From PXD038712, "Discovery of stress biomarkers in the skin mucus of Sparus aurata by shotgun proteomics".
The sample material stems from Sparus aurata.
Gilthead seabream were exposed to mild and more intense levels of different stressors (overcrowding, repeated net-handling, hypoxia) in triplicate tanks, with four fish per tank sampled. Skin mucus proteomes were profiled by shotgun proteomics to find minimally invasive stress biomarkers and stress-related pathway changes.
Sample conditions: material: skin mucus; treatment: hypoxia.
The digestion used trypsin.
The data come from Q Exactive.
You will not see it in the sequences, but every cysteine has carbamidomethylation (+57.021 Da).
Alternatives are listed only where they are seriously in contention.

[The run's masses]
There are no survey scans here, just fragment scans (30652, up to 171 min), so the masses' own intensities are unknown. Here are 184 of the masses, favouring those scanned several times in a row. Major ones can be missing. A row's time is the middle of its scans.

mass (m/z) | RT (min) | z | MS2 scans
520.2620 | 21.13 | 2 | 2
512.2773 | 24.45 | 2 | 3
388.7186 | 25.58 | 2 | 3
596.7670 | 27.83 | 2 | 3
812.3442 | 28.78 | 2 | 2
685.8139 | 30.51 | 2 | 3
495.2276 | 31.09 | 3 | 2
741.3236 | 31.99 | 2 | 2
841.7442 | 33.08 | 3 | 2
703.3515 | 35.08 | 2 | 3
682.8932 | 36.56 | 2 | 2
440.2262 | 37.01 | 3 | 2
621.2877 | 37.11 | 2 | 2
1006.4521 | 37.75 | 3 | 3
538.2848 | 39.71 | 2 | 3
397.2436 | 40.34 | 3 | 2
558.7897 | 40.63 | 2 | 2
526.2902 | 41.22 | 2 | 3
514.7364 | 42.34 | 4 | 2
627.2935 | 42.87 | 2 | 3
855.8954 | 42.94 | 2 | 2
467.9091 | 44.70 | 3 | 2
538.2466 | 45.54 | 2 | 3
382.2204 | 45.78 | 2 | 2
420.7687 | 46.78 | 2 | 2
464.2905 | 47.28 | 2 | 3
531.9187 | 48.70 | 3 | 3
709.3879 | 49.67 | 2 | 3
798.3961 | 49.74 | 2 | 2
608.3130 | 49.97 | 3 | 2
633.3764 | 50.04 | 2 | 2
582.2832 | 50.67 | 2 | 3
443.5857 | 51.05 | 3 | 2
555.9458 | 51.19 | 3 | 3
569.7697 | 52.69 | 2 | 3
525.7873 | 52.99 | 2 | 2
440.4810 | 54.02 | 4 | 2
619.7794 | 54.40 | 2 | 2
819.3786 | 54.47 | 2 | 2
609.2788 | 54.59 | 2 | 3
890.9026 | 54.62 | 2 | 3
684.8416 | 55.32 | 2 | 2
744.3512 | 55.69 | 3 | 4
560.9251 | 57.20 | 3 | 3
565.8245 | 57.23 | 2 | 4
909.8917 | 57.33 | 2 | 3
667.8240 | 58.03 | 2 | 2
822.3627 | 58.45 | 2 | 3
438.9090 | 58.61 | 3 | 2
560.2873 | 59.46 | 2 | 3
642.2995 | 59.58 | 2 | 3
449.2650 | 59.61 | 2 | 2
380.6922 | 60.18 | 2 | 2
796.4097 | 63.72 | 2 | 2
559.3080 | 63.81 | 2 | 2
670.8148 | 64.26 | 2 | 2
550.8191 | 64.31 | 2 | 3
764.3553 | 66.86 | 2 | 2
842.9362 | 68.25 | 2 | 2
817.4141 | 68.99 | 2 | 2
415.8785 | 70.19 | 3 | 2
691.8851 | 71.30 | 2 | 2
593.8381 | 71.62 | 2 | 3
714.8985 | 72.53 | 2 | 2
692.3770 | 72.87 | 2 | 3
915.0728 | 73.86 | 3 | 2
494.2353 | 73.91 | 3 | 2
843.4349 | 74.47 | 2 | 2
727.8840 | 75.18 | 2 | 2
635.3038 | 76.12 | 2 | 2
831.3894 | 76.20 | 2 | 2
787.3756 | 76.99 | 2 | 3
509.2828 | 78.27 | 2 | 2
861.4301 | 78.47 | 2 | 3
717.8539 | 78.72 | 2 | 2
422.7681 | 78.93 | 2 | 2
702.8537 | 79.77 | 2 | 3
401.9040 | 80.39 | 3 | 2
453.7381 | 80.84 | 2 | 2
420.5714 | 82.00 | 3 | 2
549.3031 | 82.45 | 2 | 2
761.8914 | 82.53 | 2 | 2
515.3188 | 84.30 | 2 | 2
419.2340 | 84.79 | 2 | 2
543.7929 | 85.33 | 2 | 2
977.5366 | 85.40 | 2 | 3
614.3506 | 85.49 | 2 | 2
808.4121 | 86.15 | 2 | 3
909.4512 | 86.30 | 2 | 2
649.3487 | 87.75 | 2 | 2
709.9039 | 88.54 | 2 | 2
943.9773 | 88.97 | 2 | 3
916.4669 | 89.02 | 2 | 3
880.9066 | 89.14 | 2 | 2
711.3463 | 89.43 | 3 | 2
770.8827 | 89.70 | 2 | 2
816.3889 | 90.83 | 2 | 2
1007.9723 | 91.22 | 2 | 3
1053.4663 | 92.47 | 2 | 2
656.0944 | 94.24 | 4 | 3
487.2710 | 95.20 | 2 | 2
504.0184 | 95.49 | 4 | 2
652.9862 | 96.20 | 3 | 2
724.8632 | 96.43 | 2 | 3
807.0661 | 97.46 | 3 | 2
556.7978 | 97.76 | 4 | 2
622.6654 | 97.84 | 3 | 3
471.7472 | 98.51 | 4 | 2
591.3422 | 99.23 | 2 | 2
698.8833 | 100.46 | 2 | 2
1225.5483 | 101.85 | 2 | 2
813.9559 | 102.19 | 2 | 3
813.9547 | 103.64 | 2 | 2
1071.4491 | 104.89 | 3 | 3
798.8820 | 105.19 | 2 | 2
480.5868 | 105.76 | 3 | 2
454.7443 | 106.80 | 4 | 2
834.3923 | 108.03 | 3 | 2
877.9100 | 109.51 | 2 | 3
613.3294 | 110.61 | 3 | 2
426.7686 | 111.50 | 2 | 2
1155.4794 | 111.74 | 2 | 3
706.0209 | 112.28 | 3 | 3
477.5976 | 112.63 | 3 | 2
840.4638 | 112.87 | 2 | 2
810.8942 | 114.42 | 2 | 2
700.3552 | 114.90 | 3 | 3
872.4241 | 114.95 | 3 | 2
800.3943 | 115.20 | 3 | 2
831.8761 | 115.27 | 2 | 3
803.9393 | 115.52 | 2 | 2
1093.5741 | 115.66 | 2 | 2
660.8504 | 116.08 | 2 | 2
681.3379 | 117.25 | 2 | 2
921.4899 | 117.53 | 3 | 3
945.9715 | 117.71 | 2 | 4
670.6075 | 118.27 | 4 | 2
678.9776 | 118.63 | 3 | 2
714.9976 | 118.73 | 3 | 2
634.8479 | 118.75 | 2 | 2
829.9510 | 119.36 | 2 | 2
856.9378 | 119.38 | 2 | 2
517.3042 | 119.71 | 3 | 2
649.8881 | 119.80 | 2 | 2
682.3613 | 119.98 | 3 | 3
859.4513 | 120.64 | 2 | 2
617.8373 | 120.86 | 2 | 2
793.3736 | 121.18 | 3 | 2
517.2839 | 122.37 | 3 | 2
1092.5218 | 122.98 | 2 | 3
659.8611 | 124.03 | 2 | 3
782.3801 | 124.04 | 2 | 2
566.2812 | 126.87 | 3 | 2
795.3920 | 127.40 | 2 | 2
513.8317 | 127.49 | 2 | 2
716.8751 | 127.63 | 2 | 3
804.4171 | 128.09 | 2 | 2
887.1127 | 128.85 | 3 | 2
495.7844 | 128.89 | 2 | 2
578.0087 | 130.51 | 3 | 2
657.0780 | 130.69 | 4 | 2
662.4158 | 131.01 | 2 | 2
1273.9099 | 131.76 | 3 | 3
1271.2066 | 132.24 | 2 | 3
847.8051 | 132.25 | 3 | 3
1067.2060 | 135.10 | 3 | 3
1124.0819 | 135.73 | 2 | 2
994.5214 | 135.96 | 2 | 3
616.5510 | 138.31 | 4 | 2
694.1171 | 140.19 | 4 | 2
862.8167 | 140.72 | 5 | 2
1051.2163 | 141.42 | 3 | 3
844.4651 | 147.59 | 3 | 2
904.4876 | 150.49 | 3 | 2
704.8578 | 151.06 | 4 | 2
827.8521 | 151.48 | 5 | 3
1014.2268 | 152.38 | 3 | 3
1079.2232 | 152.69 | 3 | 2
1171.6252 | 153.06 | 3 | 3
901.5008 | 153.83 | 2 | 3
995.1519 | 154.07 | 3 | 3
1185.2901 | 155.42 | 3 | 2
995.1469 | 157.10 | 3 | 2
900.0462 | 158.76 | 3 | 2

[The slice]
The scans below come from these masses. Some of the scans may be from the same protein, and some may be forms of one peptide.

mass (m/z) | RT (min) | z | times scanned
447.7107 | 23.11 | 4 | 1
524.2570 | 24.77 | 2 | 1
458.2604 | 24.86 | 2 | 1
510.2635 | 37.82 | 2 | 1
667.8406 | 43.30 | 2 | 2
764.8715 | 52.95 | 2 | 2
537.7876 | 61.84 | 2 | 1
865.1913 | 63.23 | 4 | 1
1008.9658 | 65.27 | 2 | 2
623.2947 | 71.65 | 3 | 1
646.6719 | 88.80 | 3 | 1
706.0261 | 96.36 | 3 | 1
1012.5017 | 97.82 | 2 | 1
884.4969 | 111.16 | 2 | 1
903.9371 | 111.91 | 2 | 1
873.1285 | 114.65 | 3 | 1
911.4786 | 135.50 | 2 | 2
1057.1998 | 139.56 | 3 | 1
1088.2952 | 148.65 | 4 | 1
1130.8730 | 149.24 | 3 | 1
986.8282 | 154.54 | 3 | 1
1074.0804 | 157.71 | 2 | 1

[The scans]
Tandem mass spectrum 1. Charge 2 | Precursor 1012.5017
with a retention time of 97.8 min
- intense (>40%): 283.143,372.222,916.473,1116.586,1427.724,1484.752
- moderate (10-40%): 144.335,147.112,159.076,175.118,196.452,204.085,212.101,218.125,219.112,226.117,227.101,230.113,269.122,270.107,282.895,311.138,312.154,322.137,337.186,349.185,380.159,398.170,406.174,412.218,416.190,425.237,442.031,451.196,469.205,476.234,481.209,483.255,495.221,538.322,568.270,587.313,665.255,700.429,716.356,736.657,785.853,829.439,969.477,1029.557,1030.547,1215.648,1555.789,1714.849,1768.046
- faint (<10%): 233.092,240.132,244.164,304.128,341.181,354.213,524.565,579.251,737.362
Annotated peaks: y(1) +K at 147.112 | y(3) +PQ at 372.222 | y(5) +SQ at 587.313 | y(6) +E at 716.356 | y(7) +L at 829.439 | y(8) +S at 916.473 | y(9) +L at 1029.557 | y(10) +S at 1116.586 | y(11) +V at 1215.648 | y(13) +PD at 1427.724 | y(14) +G at 1484.752 | y(15) +A at 1555.789 | b(2) +FY at 311.138 | b(3) +S at 398.170 | b(4) +A at 469.205 | y(3)-H2O at 354.213 | y(4)-NH3 at 483.255 | b(3)-H2O at 380.159 | b(4)-H2O at 451.196 | b(6)-H2O at 579.251 | a(2) at 283.143 | internal SA at 159.076 | internal SAA-H2O at 212.101 | internal QP at 226.117 | internal SAA at 230.113 | internal GPD at 270.107 | internal YSA-H2O at 304.128 | internal PDV at 312.154 | internal YSA at 322.137
Candidates, best first:
1. FYSAAGPDVSLSLESQPQK (almost certain)
From: Zinc finger protein RFP-like (LOC115578327, A0A671VU11)

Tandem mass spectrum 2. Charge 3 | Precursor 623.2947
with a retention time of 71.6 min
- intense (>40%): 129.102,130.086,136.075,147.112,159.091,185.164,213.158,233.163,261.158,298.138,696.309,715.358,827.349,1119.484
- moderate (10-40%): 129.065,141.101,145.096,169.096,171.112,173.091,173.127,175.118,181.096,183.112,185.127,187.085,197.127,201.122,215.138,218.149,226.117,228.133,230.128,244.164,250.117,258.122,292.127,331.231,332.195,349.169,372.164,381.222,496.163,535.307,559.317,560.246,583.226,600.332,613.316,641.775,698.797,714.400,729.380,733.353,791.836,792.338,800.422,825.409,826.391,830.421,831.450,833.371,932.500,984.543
Annotated peaks: y(1) +K at 147.112 | y(3) +SD at 349.169 | y(10) at 1119.484 | y(10)++ at 560.246 | y(11)++ +Y at 641.775 | y(12)++ +N at 698.797 | y(13)++ +W at 791.836 | y(14)++ +A at 827.349 | b(2) +VL at 213.158 | y(1)-H2O at 129.102 | y(1)-NH3 at 130.086 | a(2) at 185.164 | internal AWN at 372.164 | imm. Y at 136.075 | imm. W at 159.091 | y(13)++ isotope at 792.338
Candidates, best first:
1. VLAWNYPTGREDDSDK via the M+2 peak (highly likely)
From: Glycogen debranching enzyme (AGL, A0A671UFB2)

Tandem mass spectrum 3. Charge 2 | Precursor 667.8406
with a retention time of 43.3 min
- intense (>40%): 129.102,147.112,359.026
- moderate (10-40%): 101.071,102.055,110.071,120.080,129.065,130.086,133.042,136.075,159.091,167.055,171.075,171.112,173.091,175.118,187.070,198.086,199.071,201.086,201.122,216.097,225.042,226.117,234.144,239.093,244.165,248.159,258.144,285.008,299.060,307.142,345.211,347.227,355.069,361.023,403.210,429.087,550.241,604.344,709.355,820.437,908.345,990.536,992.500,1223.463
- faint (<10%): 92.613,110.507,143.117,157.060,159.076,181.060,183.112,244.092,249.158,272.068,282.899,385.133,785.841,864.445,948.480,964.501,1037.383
Annotated peaks: y(1) +K at 147.112 | y(2) +S at 234.144 | y(3) +I at 347.227 | y(8) at 820.437 | y(10) +GL at 990.536 | b(2) +TN at 216.097 | y(1)-H2O at 129.102 | y(1)-NH3 at 130.086 | b(2)-H2O at 198.086 | b(2)-NH3 at 199.071 | b(4)-NH3 at 385.133 | imm. E at 102.055
Candidates, best first:
1. TNEGLSSEAVISK (almost certain)
From: AT-rich interactive domain 4A (arid4a, A0A671TMR4)

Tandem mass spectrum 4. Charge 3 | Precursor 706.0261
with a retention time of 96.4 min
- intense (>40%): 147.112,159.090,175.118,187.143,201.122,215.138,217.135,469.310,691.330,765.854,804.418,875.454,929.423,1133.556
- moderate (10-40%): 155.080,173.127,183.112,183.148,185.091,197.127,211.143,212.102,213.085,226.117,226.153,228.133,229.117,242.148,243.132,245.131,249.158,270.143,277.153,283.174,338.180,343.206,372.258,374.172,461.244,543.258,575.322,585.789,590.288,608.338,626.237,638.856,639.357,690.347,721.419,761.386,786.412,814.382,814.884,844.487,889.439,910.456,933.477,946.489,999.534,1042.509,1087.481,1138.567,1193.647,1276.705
Annotated peaks: y(1) +R at 175.118 | y(4) +AQS at 461.244 | y(5) +E at 590.288 | y(6) +T at 691.330 | y(7) +L at 804.418 | y(8) +A at 875.454 | y(9) +A at 946.489 | b(2) +LS at 201.122 | b(8) at 929.423 | b(9) +L at 1042.509 | b(10)++ +Q at 585.789 | y(7)-H2O at 786.412 | b(2)-H2O at 183.112 | a(2) at 173.127
Candidates, best first:
1. LSDQREAELQAALTEAQSR (almost certain)
From: Ribosome binding protein 1b (LOC115581698, A0A671V3Q8)

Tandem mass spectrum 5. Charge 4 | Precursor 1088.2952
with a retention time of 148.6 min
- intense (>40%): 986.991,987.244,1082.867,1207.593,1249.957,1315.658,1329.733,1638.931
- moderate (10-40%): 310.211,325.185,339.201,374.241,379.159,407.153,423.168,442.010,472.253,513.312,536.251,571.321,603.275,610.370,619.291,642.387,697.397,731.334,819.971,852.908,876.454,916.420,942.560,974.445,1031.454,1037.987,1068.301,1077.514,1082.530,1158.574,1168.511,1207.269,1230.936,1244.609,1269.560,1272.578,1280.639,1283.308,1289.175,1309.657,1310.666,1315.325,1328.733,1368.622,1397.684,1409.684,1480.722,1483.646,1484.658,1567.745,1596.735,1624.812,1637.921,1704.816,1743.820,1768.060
Annotated peaks: y(4) at 513.312 | y(7) +NEC at 916.420 | y(8) +D at 1031.454 | y(9) +H at 1168.511 | y(10) +T at 1269.560 | y(11) +V at 1368.622 | y(12) +D at 1483.646 | y(13) +L at 1596.735 | y(14) +F at 1743.820 | y(18)++ at 1077.514 | y(28)+++ at 1082.530 | y(31)+++ +FVQ at 1207.269 | y(32)+++ +A at 1230.936 | y(33)+++ +G at 1249.957 | y(35)+++ +PV at 1315.325 | b(4) at 407.153 | b(6) +PV at 603.275 | b(8) +GA at 731.334 | b(13)-NH3 at 1272.578 | b(17)-NH3++ at 876.454 | a(4) at 379.159 | internal VQP at 325.185 | internal PIQ at 339.201 | internal FVQP at 472.253 | internal PVGAFV at 571.321 | y(28)+++ isotope at 1082.867 | y(31)+++ isotope at 1207.593 | y(35)+++ isotope at 1315.658 | y(12) isotope at 1484.658
Candidates, best first:
1. YGGEPVGAFVQPSLRPLMPSIAHAMFLDVTHDNECPIQR (highly likely)
From: Glycogen debranching enzyme (AGL, A0A671UFB2)

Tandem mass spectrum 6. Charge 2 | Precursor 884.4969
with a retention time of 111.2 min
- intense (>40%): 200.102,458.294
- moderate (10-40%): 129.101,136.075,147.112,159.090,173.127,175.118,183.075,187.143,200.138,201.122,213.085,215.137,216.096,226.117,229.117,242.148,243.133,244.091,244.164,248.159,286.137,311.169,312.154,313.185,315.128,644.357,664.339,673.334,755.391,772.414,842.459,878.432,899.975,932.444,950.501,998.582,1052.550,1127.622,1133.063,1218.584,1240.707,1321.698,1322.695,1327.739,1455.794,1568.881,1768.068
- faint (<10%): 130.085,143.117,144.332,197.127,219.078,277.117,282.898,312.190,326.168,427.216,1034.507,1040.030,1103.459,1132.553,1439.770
Annotated peaks: y(1) +K at 147.112 | y(2) +T at 248.159 | y(4) +PL at 458.294 | y(6) +GE at 644.357 | y(7) +Q at 772.414 | y(9) +LI at 998.582 | y(10) +E at 1127.622 | y(11) +L at 1240.707 | y(12) +S at 1327.739 | y(13) +Q at 1455.794 | y(14) +L at 1568.881 | b(2) +AQ at 200.102 | b(3) +L at 313.185 | y(1)-H2O at 129.101 | y(1)-NH3 at 130.085 | y(7)-NH3 at 755.391 | b(2)-NH3 at 183.075 | internal SL-CO at 173.127 | internal LT-CO at 187.143 | internal LT-H2O at 197.127 | internal SL at 201.122 | internal LT at 215.137 | internal QS at 216.096 | internal QL at 242.148 | internal LE at 243.133 | internal PLT at 312.190 | internal QGE at 315.128
Candidates, best first:
1. AQLQSLELIQGEPLTK (almost certain)
From: Ankyrin repeat and KH domain containing 1 (ANKHD1, A0A671UQ83)

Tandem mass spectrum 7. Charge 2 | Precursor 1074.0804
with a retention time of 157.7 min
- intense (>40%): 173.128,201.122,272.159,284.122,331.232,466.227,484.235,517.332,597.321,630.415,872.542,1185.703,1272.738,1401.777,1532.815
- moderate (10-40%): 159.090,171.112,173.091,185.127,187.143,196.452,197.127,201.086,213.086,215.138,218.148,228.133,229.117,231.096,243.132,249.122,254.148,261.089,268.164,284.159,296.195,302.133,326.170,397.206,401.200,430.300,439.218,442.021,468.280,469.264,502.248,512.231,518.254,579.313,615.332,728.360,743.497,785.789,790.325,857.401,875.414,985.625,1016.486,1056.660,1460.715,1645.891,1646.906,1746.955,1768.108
Annotated peaks: y(2) +AK at 218.148 | y(3) +L at 331.232 | y(4) +V at 430.300 | y(5) +S at 517.332 | y(6) +L at 630.415 | y(7) +I at 743.497 | y(8) +E at 872.542 | y(9) +L at 985.625 | y(10) +A at 1056.660 | y(11) +E at 1185.703 | y(12) +S at 1272.738 | y(13) +E at 1401.777 | y(14) +M at 1532.815 | y(15) +L at 1645.891 | y(16) +T at 1746.955 | b(2) +SL at 201.122 | b(3) +A at 272.159 | b(4) +E at 401.200 | b(5) +T at 502.248 | b(6) +L at 615.332 | b(8) +ME at 875.414 | b(3)-H2O at 254.148 | b(5)-H2O at 484.235 | b(6)-H2O at 597.321 | b(7)-H2O at 728.360 | b(8)-H2O at 857.401 | a(2) at 173.128 | internal AE-CO at 173.091 | internal LA at 185.127 | internal TL-CO at 187.143 | internal TL-H2O at 197.127 | internal AE at 201.086 | internal ET-H2O at 213.086 | internal TL at 215.138 | internal ET at 231.096 | internal LE at 243.132 | internal ME at 261.089 | internal AET-H2O at 284.122 | internal AET at 302.133 | y(15) isotope at 1646.906
Candidates, best first:
1. SLAETLMESEALEILSVLAK (almost certain)
From: Unc-45 myosin chaperone A (UNC45A, A0A671Y6C2)

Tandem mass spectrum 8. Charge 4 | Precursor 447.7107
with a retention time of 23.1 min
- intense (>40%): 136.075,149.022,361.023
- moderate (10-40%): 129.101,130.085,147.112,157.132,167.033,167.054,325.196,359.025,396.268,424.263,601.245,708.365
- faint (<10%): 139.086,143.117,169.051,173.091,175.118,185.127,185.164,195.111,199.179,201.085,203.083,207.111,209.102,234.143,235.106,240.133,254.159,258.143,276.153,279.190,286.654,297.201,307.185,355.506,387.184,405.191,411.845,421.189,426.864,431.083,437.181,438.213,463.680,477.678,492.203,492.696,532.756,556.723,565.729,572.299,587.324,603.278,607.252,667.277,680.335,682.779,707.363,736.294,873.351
Annotated peaks: y(1) +K at 147.112 | y(2) +E at 276.153 | y(3) +E at 405.191 | y(5) +SD at 607.252 | y(6) +E at 736.294 | y(7) +H at 873.351 | y(7)++ at 437.181 | y(9)++ +EQ at 565.729 | y(10)++ +A at 601.245 | y(11)++ +Y at 682.779 | b(2) +RP at 254.159 | b(3) +A at 325.196 | b(4) +V at 424.263 | b(5) +Y at 587.324 | y(1)-H2O at 129.101 | y(1)-NH3 at 130.085 | y(2)-H2O at 258.143 | y(3)-H2O at 387.184 | y(8)-H2O++ at 492.203 | y(8)-NH3++ at 492.696 | y(9)-H2O++ at 556.723 | b(3)-H2O at 307.185 | a(3) at 297.201 | a(4) at 396.268 | imm. Y at 136.075
Candidates, best first:
1. RPAVYAEQHESDEEK (almost certain)
From: Calpain small 1a (capns1a, U5YQT2)

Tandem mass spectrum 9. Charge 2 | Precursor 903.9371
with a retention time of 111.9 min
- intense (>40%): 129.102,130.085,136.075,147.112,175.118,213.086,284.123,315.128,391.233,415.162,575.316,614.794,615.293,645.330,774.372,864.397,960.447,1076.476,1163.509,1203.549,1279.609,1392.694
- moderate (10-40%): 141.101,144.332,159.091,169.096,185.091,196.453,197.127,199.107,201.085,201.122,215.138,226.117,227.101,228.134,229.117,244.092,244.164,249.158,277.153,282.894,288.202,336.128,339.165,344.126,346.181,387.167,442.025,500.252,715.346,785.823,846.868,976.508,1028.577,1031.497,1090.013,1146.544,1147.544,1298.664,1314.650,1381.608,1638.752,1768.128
Annotated peaks: y(1) +K at 147.112 | y(3) +PF at 391.233 | y(5) +PS at 575.316 | y(9) at 976.508 | y(12) +DST at 1279.609 | y(13) +I at 1392.694 | y(15) +DM at 1638.752 | b(2) +AP at 169.096 | b(3) +D at 284.123 | b(4) +M at 415.162 | y(1)-H2O at 129.102 | y(1)-NH3 at 130.085 | y(2)-NH3 at 277.153 | a(2) at 141.101 | a(4) at 387.167 | internal PDM at 344.126
Candidates, best first:
1. APDMIDSTSNSLPSPFK (almost certain)
From: Ankyrin repeat and KH domain containing 1 (ANKHD1, A0A671UQ83)
Probably co-isolated: ETEDEGWWEGELNGR/2 at m/z 903.88, with y(1) at 175.118 | y(3) at 346.181 | y(6) at 645.330 | y(7) at 774.372 | y(8) at 960.447 | y(10) at 1203.549

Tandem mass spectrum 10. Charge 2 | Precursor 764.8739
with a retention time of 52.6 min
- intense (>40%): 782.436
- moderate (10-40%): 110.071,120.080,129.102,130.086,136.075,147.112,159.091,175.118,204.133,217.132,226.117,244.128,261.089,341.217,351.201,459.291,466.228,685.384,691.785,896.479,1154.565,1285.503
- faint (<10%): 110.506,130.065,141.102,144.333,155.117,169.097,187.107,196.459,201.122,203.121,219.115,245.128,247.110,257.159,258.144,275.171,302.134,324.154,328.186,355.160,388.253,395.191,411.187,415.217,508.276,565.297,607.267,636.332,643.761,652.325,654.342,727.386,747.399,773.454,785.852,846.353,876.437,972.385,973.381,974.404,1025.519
Annotated peaks: y(1) +K at 147.112 | y(2) +Q at 275.171 | y(3) +L at 388.253 | y(4) +A at 459.291 | y(6) +PE at 685.384 | y(7) +P at 782.436 | y(8) +N at 896.479 | y(9) +E at 1025.519 | y(10) +E at 1154.565 | b(3) +GSV at 244.128 | y(1)-H2O at 129.102 | y(1)-NH3 at 130.086 | y(2)-H2O at 257.159 | y(2)-NH3 at 258.144 | b(3)-H2O at 226.117 | internal PPE at 324.154 | internal PPEA at 395.191 | internal PPEAL at 508.276 | internal PPEALQ at 636.332
Candidates, best first:
1. GSVMEENPPEALQK (almost certain)
From: Glycogen debranching enzyme (AGL, A0A671UFB2)

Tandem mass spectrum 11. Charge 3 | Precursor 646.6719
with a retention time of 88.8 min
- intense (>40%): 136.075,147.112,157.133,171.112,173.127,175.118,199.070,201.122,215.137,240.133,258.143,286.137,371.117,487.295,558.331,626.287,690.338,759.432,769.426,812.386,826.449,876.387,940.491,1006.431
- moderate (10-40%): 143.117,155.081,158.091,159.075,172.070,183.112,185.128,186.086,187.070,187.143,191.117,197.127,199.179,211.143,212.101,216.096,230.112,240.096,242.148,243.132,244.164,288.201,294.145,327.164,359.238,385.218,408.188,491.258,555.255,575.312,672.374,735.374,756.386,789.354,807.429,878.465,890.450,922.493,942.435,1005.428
Annotated peaks: y(1) +R at 175.118 | y(3) +LA at 359.238 | y(4) +Q at 487.295 | y(5) +A at 558.331 | y(6) +N at 672.374 | y(7) +P at 769.426 | y(7)++ at 385.218 | y(8) +G at 826.449 | y(9) +N at 940.491 | b(2) +IG at 171.112 | b(3) +S at 258.143 | b(7) at 756.386 | y(1)-NH3 at 158.091 | b(3)-H2O at 240.133 | a(2) at 143.117
Candidates, best first:
1. IGSLQEQLENGPNAQLAR (almost certain)
From: Ribosome binding protein 1b (LOC115581698, A0A671V3Q8)

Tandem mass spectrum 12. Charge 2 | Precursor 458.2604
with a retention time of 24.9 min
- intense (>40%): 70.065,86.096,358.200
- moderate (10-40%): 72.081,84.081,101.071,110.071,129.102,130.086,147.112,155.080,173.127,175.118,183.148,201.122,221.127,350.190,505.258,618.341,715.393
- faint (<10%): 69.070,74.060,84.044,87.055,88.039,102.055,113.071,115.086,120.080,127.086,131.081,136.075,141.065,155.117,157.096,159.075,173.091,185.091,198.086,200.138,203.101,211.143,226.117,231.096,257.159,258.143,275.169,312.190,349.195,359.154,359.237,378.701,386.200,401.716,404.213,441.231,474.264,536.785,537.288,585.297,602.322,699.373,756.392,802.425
Annotated peaks: y(1) +K at 147.112 | y(2) +Q at 275.169 | y(3) +E at 404.213 | y(4) +T at 505.258 | y(5) +I at 618.341 | y(6) +P at 715.393 | y(6)++ at 358.200 | y(7) +S at 802.425 | y(7)++ at 401.716 | b(2) +IS at 201.122 | y(1)-H2O at 129.102 | y(1)-NH3 at 130.086 | y(2)-H2O at 257.159 | y(2)-NH3 at 258.143 | y(3)-H2O at 386.200 | y(6)-H2O++ at 349.195 | a(2) at 173.127 | internal SP-CO at 157.096 | internal PI-CO at 183.148 | internal SP at 185.091 | internal TE-CO at 203.101 | internal PI at 211.143 | internal TE at 231.096 | internal PIT at 312.190 | internal TEQ at 359.154 | internal PITE at 441.231 | imm. P at 70.065 | imm. T at 74.060 | imm. E-H2O at 84.044 | imm. K-NH3 at 84.081 | imm. L/I at 86.096 | imm. Q at 101.071 | imm. E at 102.055
Candidates, best first:
1. ISPITEQK (almost certain)
From: Glycogen debranching enzyme (AGL, A0A671UFB2)

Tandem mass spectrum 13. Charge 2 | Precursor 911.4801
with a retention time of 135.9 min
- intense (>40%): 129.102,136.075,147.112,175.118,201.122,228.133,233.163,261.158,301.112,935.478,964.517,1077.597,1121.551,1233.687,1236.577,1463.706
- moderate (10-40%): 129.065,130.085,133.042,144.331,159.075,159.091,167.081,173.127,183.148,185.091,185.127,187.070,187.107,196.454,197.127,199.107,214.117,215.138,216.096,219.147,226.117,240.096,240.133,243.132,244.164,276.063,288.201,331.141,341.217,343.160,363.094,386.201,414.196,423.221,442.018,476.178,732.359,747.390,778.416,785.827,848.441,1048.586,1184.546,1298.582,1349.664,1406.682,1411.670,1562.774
Annotated peaks: y(1) +R at 175.118 | y(7) at 778.416 | y(9) +SV at 964.517 | y(10) +I at 1077.597 | y(12) +GV at 1233.687 | b(2) +LS at 201.122 | b(4) +CD at 476.178 | a(2) at 173.127 | imm. C(cam) at 133.042 | imm. Y at 136.075
Candidates, best first:
1. LSCDIGVISVQAALYGR (highly likely)
From: SUEL-type lectin domain-containing protein (LOC115584335, A0A671TZP2)

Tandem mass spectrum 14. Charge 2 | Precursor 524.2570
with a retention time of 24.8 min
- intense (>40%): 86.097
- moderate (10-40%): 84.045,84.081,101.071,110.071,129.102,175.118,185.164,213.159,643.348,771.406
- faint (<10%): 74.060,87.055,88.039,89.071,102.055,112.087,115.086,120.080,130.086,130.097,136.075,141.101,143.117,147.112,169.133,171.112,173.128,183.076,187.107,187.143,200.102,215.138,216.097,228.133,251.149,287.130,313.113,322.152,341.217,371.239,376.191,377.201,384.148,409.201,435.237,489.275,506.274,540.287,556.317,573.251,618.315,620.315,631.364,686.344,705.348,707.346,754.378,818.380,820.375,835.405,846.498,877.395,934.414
Annotated peaks: y(1) +R at 175.118 | y(3) +SN at 376.191 | y(4) +L at 489.275 | y(5) +E at 618.315 | y(6) +S at 705.348 | y(7) +D at 820.375 | y(8) +G at 877.395 | y(9) +G at 934.414 | b(2) +IG at 171.112 | b(3) +G at 228.133 | a(2) at 143.117 | imm. E-H2O at 84.045 | imm. L/I at 86.097 | imm. N at 87.055 | imm. D at 88.039 | imm. E at 102.055 | imm. R-NH3 at 112.087
Candidates, best first:
1. IGGDSELSNR (almost certain)
From: 6-phosphofructo-2-kinase/fructose-2,6-bisphosphatase 2 (PFKFB2, A0A671XZS3)
Probably co-isolated: IVQSNAIM(+15.99)R/2 at m/z 524.28, with b(2) at 213.159 | y(2) at 322.152 | b(3) at 341.217 | y(3) at 435.237 | y(4) at 506.274 | y(5) at 620.315 | y(6) at 707.346 | y(7) at 835.405

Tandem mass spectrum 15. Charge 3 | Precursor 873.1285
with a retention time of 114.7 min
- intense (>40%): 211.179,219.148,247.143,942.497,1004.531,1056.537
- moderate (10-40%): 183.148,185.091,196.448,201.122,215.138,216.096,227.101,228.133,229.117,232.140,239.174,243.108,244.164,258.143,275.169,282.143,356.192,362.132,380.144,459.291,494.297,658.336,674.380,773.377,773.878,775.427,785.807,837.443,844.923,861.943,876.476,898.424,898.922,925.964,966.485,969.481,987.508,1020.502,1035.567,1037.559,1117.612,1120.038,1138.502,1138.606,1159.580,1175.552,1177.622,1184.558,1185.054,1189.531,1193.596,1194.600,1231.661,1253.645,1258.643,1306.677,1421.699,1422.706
Annotated peaks: y(2) +QK at 275.169 | y(4) +AL at 459.291 | y(6) +SQ at 674.380 | y(7) +T at 775.427 | y(8) +T at 876.476 | y(9) +Q at 1004.531 | y(10) +I at 1117.612 | y(11) +N at 1231.661 | y(22)++ at 1194.600 | b(6) at 658.336 | b(11) at 1159.580 | b(12) +V at 1258.643 | y(2)-NH3 at 258.143 | y(9)-NH3 at 987.508 | internal QNI at 356.192
Candidates, best first:
1. TKEEVASTLEAVQNIQTTSQALQK (almost certain)
From: F-BAR domain only protein 2 (FCHO2, A0A671W295)

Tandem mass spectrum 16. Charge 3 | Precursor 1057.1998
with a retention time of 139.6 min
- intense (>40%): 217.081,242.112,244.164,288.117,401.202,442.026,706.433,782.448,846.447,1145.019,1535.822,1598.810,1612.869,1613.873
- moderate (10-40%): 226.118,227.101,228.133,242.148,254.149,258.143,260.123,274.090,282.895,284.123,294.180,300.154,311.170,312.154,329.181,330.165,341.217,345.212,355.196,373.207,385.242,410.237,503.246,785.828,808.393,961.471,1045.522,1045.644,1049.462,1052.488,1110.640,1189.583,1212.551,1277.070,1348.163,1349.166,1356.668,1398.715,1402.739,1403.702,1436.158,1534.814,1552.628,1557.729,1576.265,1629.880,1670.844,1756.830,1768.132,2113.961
Annotated peaks: none made
Candidates, best first: unassigned

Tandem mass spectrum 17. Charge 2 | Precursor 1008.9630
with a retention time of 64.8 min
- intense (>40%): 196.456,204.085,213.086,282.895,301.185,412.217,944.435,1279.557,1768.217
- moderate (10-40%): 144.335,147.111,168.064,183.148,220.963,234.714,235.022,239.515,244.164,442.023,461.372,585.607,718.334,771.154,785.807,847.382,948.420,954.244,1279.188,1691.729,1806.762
Annotated peaks: y(1) +K at 147.111 | y(3) +PG at 301.185 | y(7) at 718.334 | y(8) +E at 847.382 | y(9) +T at 948.420 | y(12) +TTE at 1279.557 | y(16) at 1691.729 | y(17) +D at 1806.762 | y(4)-NH3 at 412.217 | a(2) at 183.148
Candidates, best first:
1. LPDPESVTTETESSDQPGK (highly likely)
From: Nuclear cap-binding protein subunit 3 (NCBP3, A0A671UY29)

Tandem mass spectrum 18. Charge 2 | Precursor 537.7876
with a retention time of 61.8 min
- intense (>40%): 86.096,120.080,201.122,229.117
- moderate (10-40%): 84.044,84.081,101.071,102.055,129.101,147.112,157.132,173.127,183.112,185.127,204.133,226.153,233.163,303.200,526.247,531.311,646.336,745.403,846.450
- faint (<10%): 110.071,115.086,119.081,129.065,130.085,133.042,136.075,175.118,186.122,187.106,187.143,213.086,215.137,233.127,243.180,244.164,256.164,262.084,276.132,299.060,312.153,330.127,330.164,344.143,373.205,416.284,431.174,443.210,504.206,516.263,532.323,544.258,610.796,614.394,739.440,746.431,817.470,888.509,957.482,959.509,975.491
Annotated peaks: y(1) +K at 147.112 | y(2) +G at 204.133 | y(3) +V at 303.200 | y(4) +L at 416.284 | y(5) +D at 531.311 | y(6) +D at 646.336 | y(7) +V at 745.403 | y(7)++ at 373.205 | y(8) +T at 846.450 | y(9) +E at 975.491 | b(2) +VE at 229.117 | b(3) +T at 330.164 | b(5) +VD at 544.258 | y(1)-H2O at 129.101 | y(1)-NH3 at 130.085 | y(2)-H2O at 186.122 | y(2)-NH3 at 187.106 | y(9)-H2O at 957.482 | b(3)-H2O at 312.153 | b(5)-H2O at 526.247 | a(2) at 201.122 | a(5) at 516.263 | internal VDD at 330.127 | internal DDL at 344.143 | internal TVDD at 431.174 | internal VDDL at 443.210 | imm. E-H2O at 84.044 | imm. K-NH3 at 84.081 | imm. L/I at 86.096 | imm. E at 102.055
Candidates, best first:
1. VETVDDLVGK (almost certain)
From: Electron transfer flavoprotein subunit beta (ETFB, A0A671Y1S7)

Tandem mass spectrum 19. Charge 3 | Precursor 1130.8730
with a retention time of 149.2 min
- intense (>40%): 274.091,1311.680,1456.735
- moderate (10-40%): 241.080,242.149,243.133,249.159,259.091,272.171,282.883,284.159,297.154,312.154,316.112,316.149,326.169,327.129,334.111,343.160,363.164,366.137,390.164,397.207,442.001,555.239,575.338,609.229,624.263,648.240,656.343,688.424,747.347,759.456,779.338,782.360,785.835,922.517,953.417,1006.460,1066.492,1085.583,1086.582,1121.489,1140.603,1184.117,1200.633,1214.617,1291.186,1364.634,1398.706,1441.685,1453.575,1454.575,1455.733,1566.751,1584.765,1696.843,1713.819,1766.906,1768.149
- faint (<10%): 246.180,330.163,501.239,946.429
Annotated peaks: y(2) +VK at 246.180 | y(5) +TDL at 575.338 | y(6) +L at 688.424 | y(7) +A at 759.456 | y(8) +Y at 922.517 | y(9) +Y at 1085.583 | y(10) +E at 1214.617 | y(11) +P at 1311.680 | y(11)++ at 656.343 | y(12) +S at 1398.706 | y(13) +G at 1455.733 | y(14) +E at 1584.765 | y(15) +E at 1713.819 | b(3) +SQF at 363.164 | b(5) +MD at 609.229 | b(7) +GI at 779.338 | b(9) +NL at 1006.460 | b(10) +D at 1121.489 | y(14)-H2O at 1566.751 | b(6)-H2O at 648.240 | internal EE-H2O at 241.080 | internal IE at 243.133 | internal EE at 259.091 | internal LTD-H2O at 312.154 | internal EEG at 316.112 | internal SVE at 316.149 | internal LTD at 330.163 | internal NLD at 343.160 | internal PEY at 390.164 | internal PEYYA at 624.263 | y(9) isotope at 1086.582 | y(13) isotope at 1456.735
Candidates, best first:
1. SQFMDGINLDIEQSVEEGSPEYYALTDLVK (almost certain)
From: Di-N-acetylchitobiase (CTBS, A0A671YW26)

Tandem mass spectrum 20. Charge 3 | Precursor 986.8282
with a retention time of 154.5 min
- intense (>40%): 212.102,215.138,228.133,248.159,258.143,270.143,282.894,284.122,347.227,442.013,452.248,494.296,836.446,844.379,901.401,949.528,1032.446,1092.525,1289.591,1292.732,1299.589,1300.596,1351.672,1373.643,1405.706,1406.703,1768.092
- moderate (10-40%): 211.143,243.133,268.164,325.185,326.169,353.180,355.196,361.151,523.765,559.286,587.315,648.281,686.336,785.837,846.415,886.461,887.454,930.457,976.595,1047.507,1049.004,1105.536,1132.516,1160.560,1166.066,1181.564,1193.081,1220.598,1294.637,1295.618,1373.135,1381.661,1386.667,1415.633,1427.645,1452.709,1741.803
Annotated peaks: y(2) +TK at 248.159 | y(3) +V at 347.227 | y(4) +F at 494.296 | y(7) +DNI at 836.446 | y(8) +L at 949.528 | y(11) +SEE at 1294.637 | y(12) +G at 1351.672 | y(13) +T at 1452.709 | b(3) +TVC at 361.151
Candidates, best first:
1. TVCPNLYVVAELFTGSEELDNIFVTK (highly likely)
From: a variant or close relative of Glycogen debranching enzyme (AGL, A0A671UFB2)

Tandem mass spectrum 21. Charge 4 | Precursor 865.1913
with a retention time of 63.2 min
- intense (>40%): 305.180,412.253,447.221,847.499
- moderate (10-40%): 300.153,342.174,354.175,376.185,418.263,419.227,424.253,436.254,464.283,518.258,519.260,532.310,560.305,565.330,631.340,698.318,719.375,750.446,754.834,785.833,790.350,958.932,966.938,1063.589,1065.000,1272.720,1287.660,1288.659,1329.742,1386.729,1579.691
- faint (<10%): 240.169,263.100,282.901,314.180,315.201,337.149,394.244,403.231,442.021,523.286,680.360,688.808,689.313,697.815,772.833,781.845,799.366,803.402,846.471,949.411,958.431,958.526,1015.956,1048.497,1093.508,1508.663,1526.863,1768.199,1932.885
Annotated peaks: y(3) +PAK at 315.201 | y(4) +P at 412.253 | y(7) +PIQ at 750.446 | y(8) +P at 847.499 | y(8)++ at 424.253 | y(12) at 1272.720 | y(13) +G at 1329.742 | b(15)++ at 697.815 | b(16) +N at 1508.663 | b(16)++ at 754.834 | b(17) +A at 1579.691 | b(17)++ at 790.350 | b(20)++ +PQQ at 966.938 | b(22)++ +PV at 1065.000 | b(23)++ +G at 1093.508 | y(4)-H2O at 394.244 | y(5)-NH3 at 523.286 | y(9)-NH3 at 958.526 | b(15)-H2O++ at 688.808 | b(17)-NH3++ at 781.845 | b(20)-NH3++ at 958.431 | internal PQQ at 354.175 | internal QPPI at 436.254 | internal PVGPI at 464.283 | b(15)-H2O++ isotope at 689.313 | b(15)++ isotope at 698.318 | b(20)-NH3++ isotope at 958.932
Candidates, best first:
1. GTGSPAHHSSTTTTANAPQQPVGPISQPPIQPPAK (highly likely)
From: Ankyrin repeat and KH domain containing 1 (ANKHD1, A0A671UQ83)

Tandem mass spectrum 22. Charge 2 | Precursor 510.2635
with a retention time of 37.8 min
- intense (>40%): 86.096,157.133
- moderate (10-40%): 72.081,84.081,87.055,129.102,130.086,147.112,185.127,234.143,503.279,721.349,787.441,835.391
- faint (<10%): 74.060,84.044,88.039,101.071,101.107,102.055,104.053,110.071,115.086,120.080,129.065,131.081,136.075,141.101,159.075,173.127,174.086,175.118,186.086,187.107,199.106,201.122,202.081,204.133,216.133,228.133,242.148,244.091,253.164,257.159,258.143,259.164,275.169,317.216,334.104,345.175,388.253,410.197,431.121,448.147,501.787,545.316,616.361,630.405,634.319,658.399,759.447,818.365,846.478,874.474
Annotated peaks: y(1) +K at 147.112 | y(2) +Q at 275.169 | y(3) +L at 388.253 | y(4) +D at 503.279 | y(5) +M at 634.319 | y(6) +S at 721.349 | y(7) +N at 835.391 | b(2) +AL at 185.127 | y(1)-H2O at 129.102 | y(1)-NH3 at 130.086 | y(2)-H2O at 257.159 | y(2)-NH3 at 258.143 | y(7)-NH3 at 818.365 | a(2) at 157.133 | internal NS-CO at 174.086 | internal NS at 202.081 | internal LN at 228.133 | internal LQ at 242.148 | internal SMD at 334.104 | internal NSMD at 448.147 | imm. Q-NH3 at 84.044 | imm. K-NH3 at 84.081 | imm. L/I at 86.096 | imm. N at 87.055 | imm. D at 88.039 | imm. Q at 101.071 | imm. K at 101.107 | imm. M at 104.053
Candidates, best first:
1. ALNSMDLQK (almost certain)
From: Charged multivesicular body protein 1A (CHMP1A, A0A671Y329)
Probably co-isolated: IRQFLESK/2 at m/z 510.80, with y(2) at 234.143 | b(4) at 545.316 | b(5) at 658.399 | b(6) at 787.441 | b(7) at 874.474

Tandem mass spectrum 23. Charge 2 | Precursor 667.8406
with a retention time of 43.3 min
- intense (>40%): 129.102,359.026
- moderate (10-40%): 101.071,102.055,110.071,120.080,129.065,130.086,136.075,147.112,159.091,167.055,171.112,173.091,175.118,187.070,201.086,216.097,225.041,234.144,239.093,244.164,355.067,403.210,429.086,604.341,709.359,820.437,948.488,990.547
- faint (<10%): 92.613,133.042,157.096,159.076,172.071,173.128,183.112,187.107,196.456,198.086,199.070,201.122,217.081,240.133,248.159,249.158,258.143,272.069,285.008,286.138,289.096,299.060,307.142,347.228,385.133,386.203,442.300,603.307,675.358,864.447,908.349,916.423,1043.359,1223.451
Same precursor as scan 3 and at about the same time. Recurring here: that scan's b(2), y(1), y(2), y(3), y(8) and y(10).
Annotated peaks: y(1) +K at 147.112 | y(2) +S at 234.144 | y(3) +I at 347.228 | y(8) at 820.437 | y(10) +GL at 990.547 | b(2) +TN at 216.097 | y(1)-H2O at 129.102 | y(1)-NH3 at 130.086 | b(2)-H2O at 198.086 | b(2)-NH3 at 199.070 | b(4)-NH3 at 385.133 | imm. E at 102.055
Candidates, best first:
1. TNEGLSSEAVISK (almost certain)
From: AT-rich interactive domain 4A (arid4a, A0A671TMR4)

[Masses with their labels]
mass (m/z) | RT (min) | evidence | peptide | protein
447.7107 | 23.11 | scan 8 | RPAVYAEQHESDEEK | capns1a
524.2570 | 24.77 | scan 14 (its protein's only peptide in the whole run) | IGGDSELSNR | PFKFB2 (rests on one peptide)
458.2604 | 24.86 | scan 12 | ISPITEQK | AGL
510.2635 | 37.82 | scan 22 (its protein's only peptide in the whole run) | ALNSMDLQK | CHMP1A (rests on one peptide)
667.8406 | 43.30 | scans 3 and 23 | TNEGLSSEAVISK | arid4a
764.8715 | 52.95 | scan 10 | GSVMEENPPEALQK | AGL
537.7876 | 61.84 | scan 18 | VETVDDLVGK | ETFB
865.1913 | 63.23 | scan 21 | GTGSPAHHSSTTTTANAPQQPVGPISQPPIQPPAK | ANKHD1
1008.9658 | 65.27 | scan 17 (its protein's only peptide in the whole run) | LPDPESVTTETESSDQPGK | NCBP3 (rests on one peptide)
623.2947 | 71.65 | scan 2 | VLAWNYPTGREDDSDK via the M+2 peak | AGL
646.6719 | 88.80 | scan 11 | IGSLQEQLENGPNAQLAR | Ribosome binding protein 1b (A0A671V3Q8)
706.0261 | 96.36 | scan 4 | LSDQREAELQAALTEAQSR | Ribosome binding protein 1b (A0A671V3Q8)
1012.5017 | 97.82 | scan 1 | FYSAAGPDVSLSLESQPQK | Zinc finger protein RFP-like (A0A671VU11)
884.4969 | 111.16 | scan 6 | AQLQSLELIQGEPLTK | ANKHD1
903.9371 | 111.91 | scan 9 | APDMIDSTSNSLPSPFK | ANKHD1
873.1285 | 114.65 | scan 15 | TKEEVASTLEAVQNIQTTSQALQK | FCHO2
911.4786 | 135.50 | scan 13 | LSCDIGVISVQAALYGR | SUEL-type lectin domain-containing protein (A0A671TZP2)
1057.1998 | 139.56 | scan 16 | unknown | -
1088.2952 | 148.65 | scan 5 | YGGEPVGAFVQPSLRPLMPSIAHAMFLDVTHDNECPIQR | AGL
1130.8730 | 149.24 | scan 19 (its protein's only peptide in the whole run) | SQFMDGINLDIEQSVEEGSPEYYALTDLVK | CTBS (rests on one peptide)
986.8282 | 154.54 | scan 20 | TVCPNLYVVAELFTGSEELDNIFVTK | a variant or close relative of AGL
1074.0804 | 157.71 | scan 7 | SLAETLMESEALEILSVLAK | UNC45A

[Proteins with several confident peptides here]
- Scans 2, 5, 10, 12 and 20: 5 peptides of Glycogen debranching enzyme (AGL, A0A671UFB2) or of its close relatives.
- Scans 4 and 11: 2 peptides of Ribosome binding protein 1b (LOC115581698, A0A671V3Q8). These scans cover residues 352-369 and 621-639 of its 762 residues.
- Scans 6, 9 and 21: 3 peptides of Ankyrin repeat and KH domain containing 1 (ANKHD1, A0A671UQ83). These scans cover residues 773-788, 1540-1556 and 1855-1889 of its 2317 residues.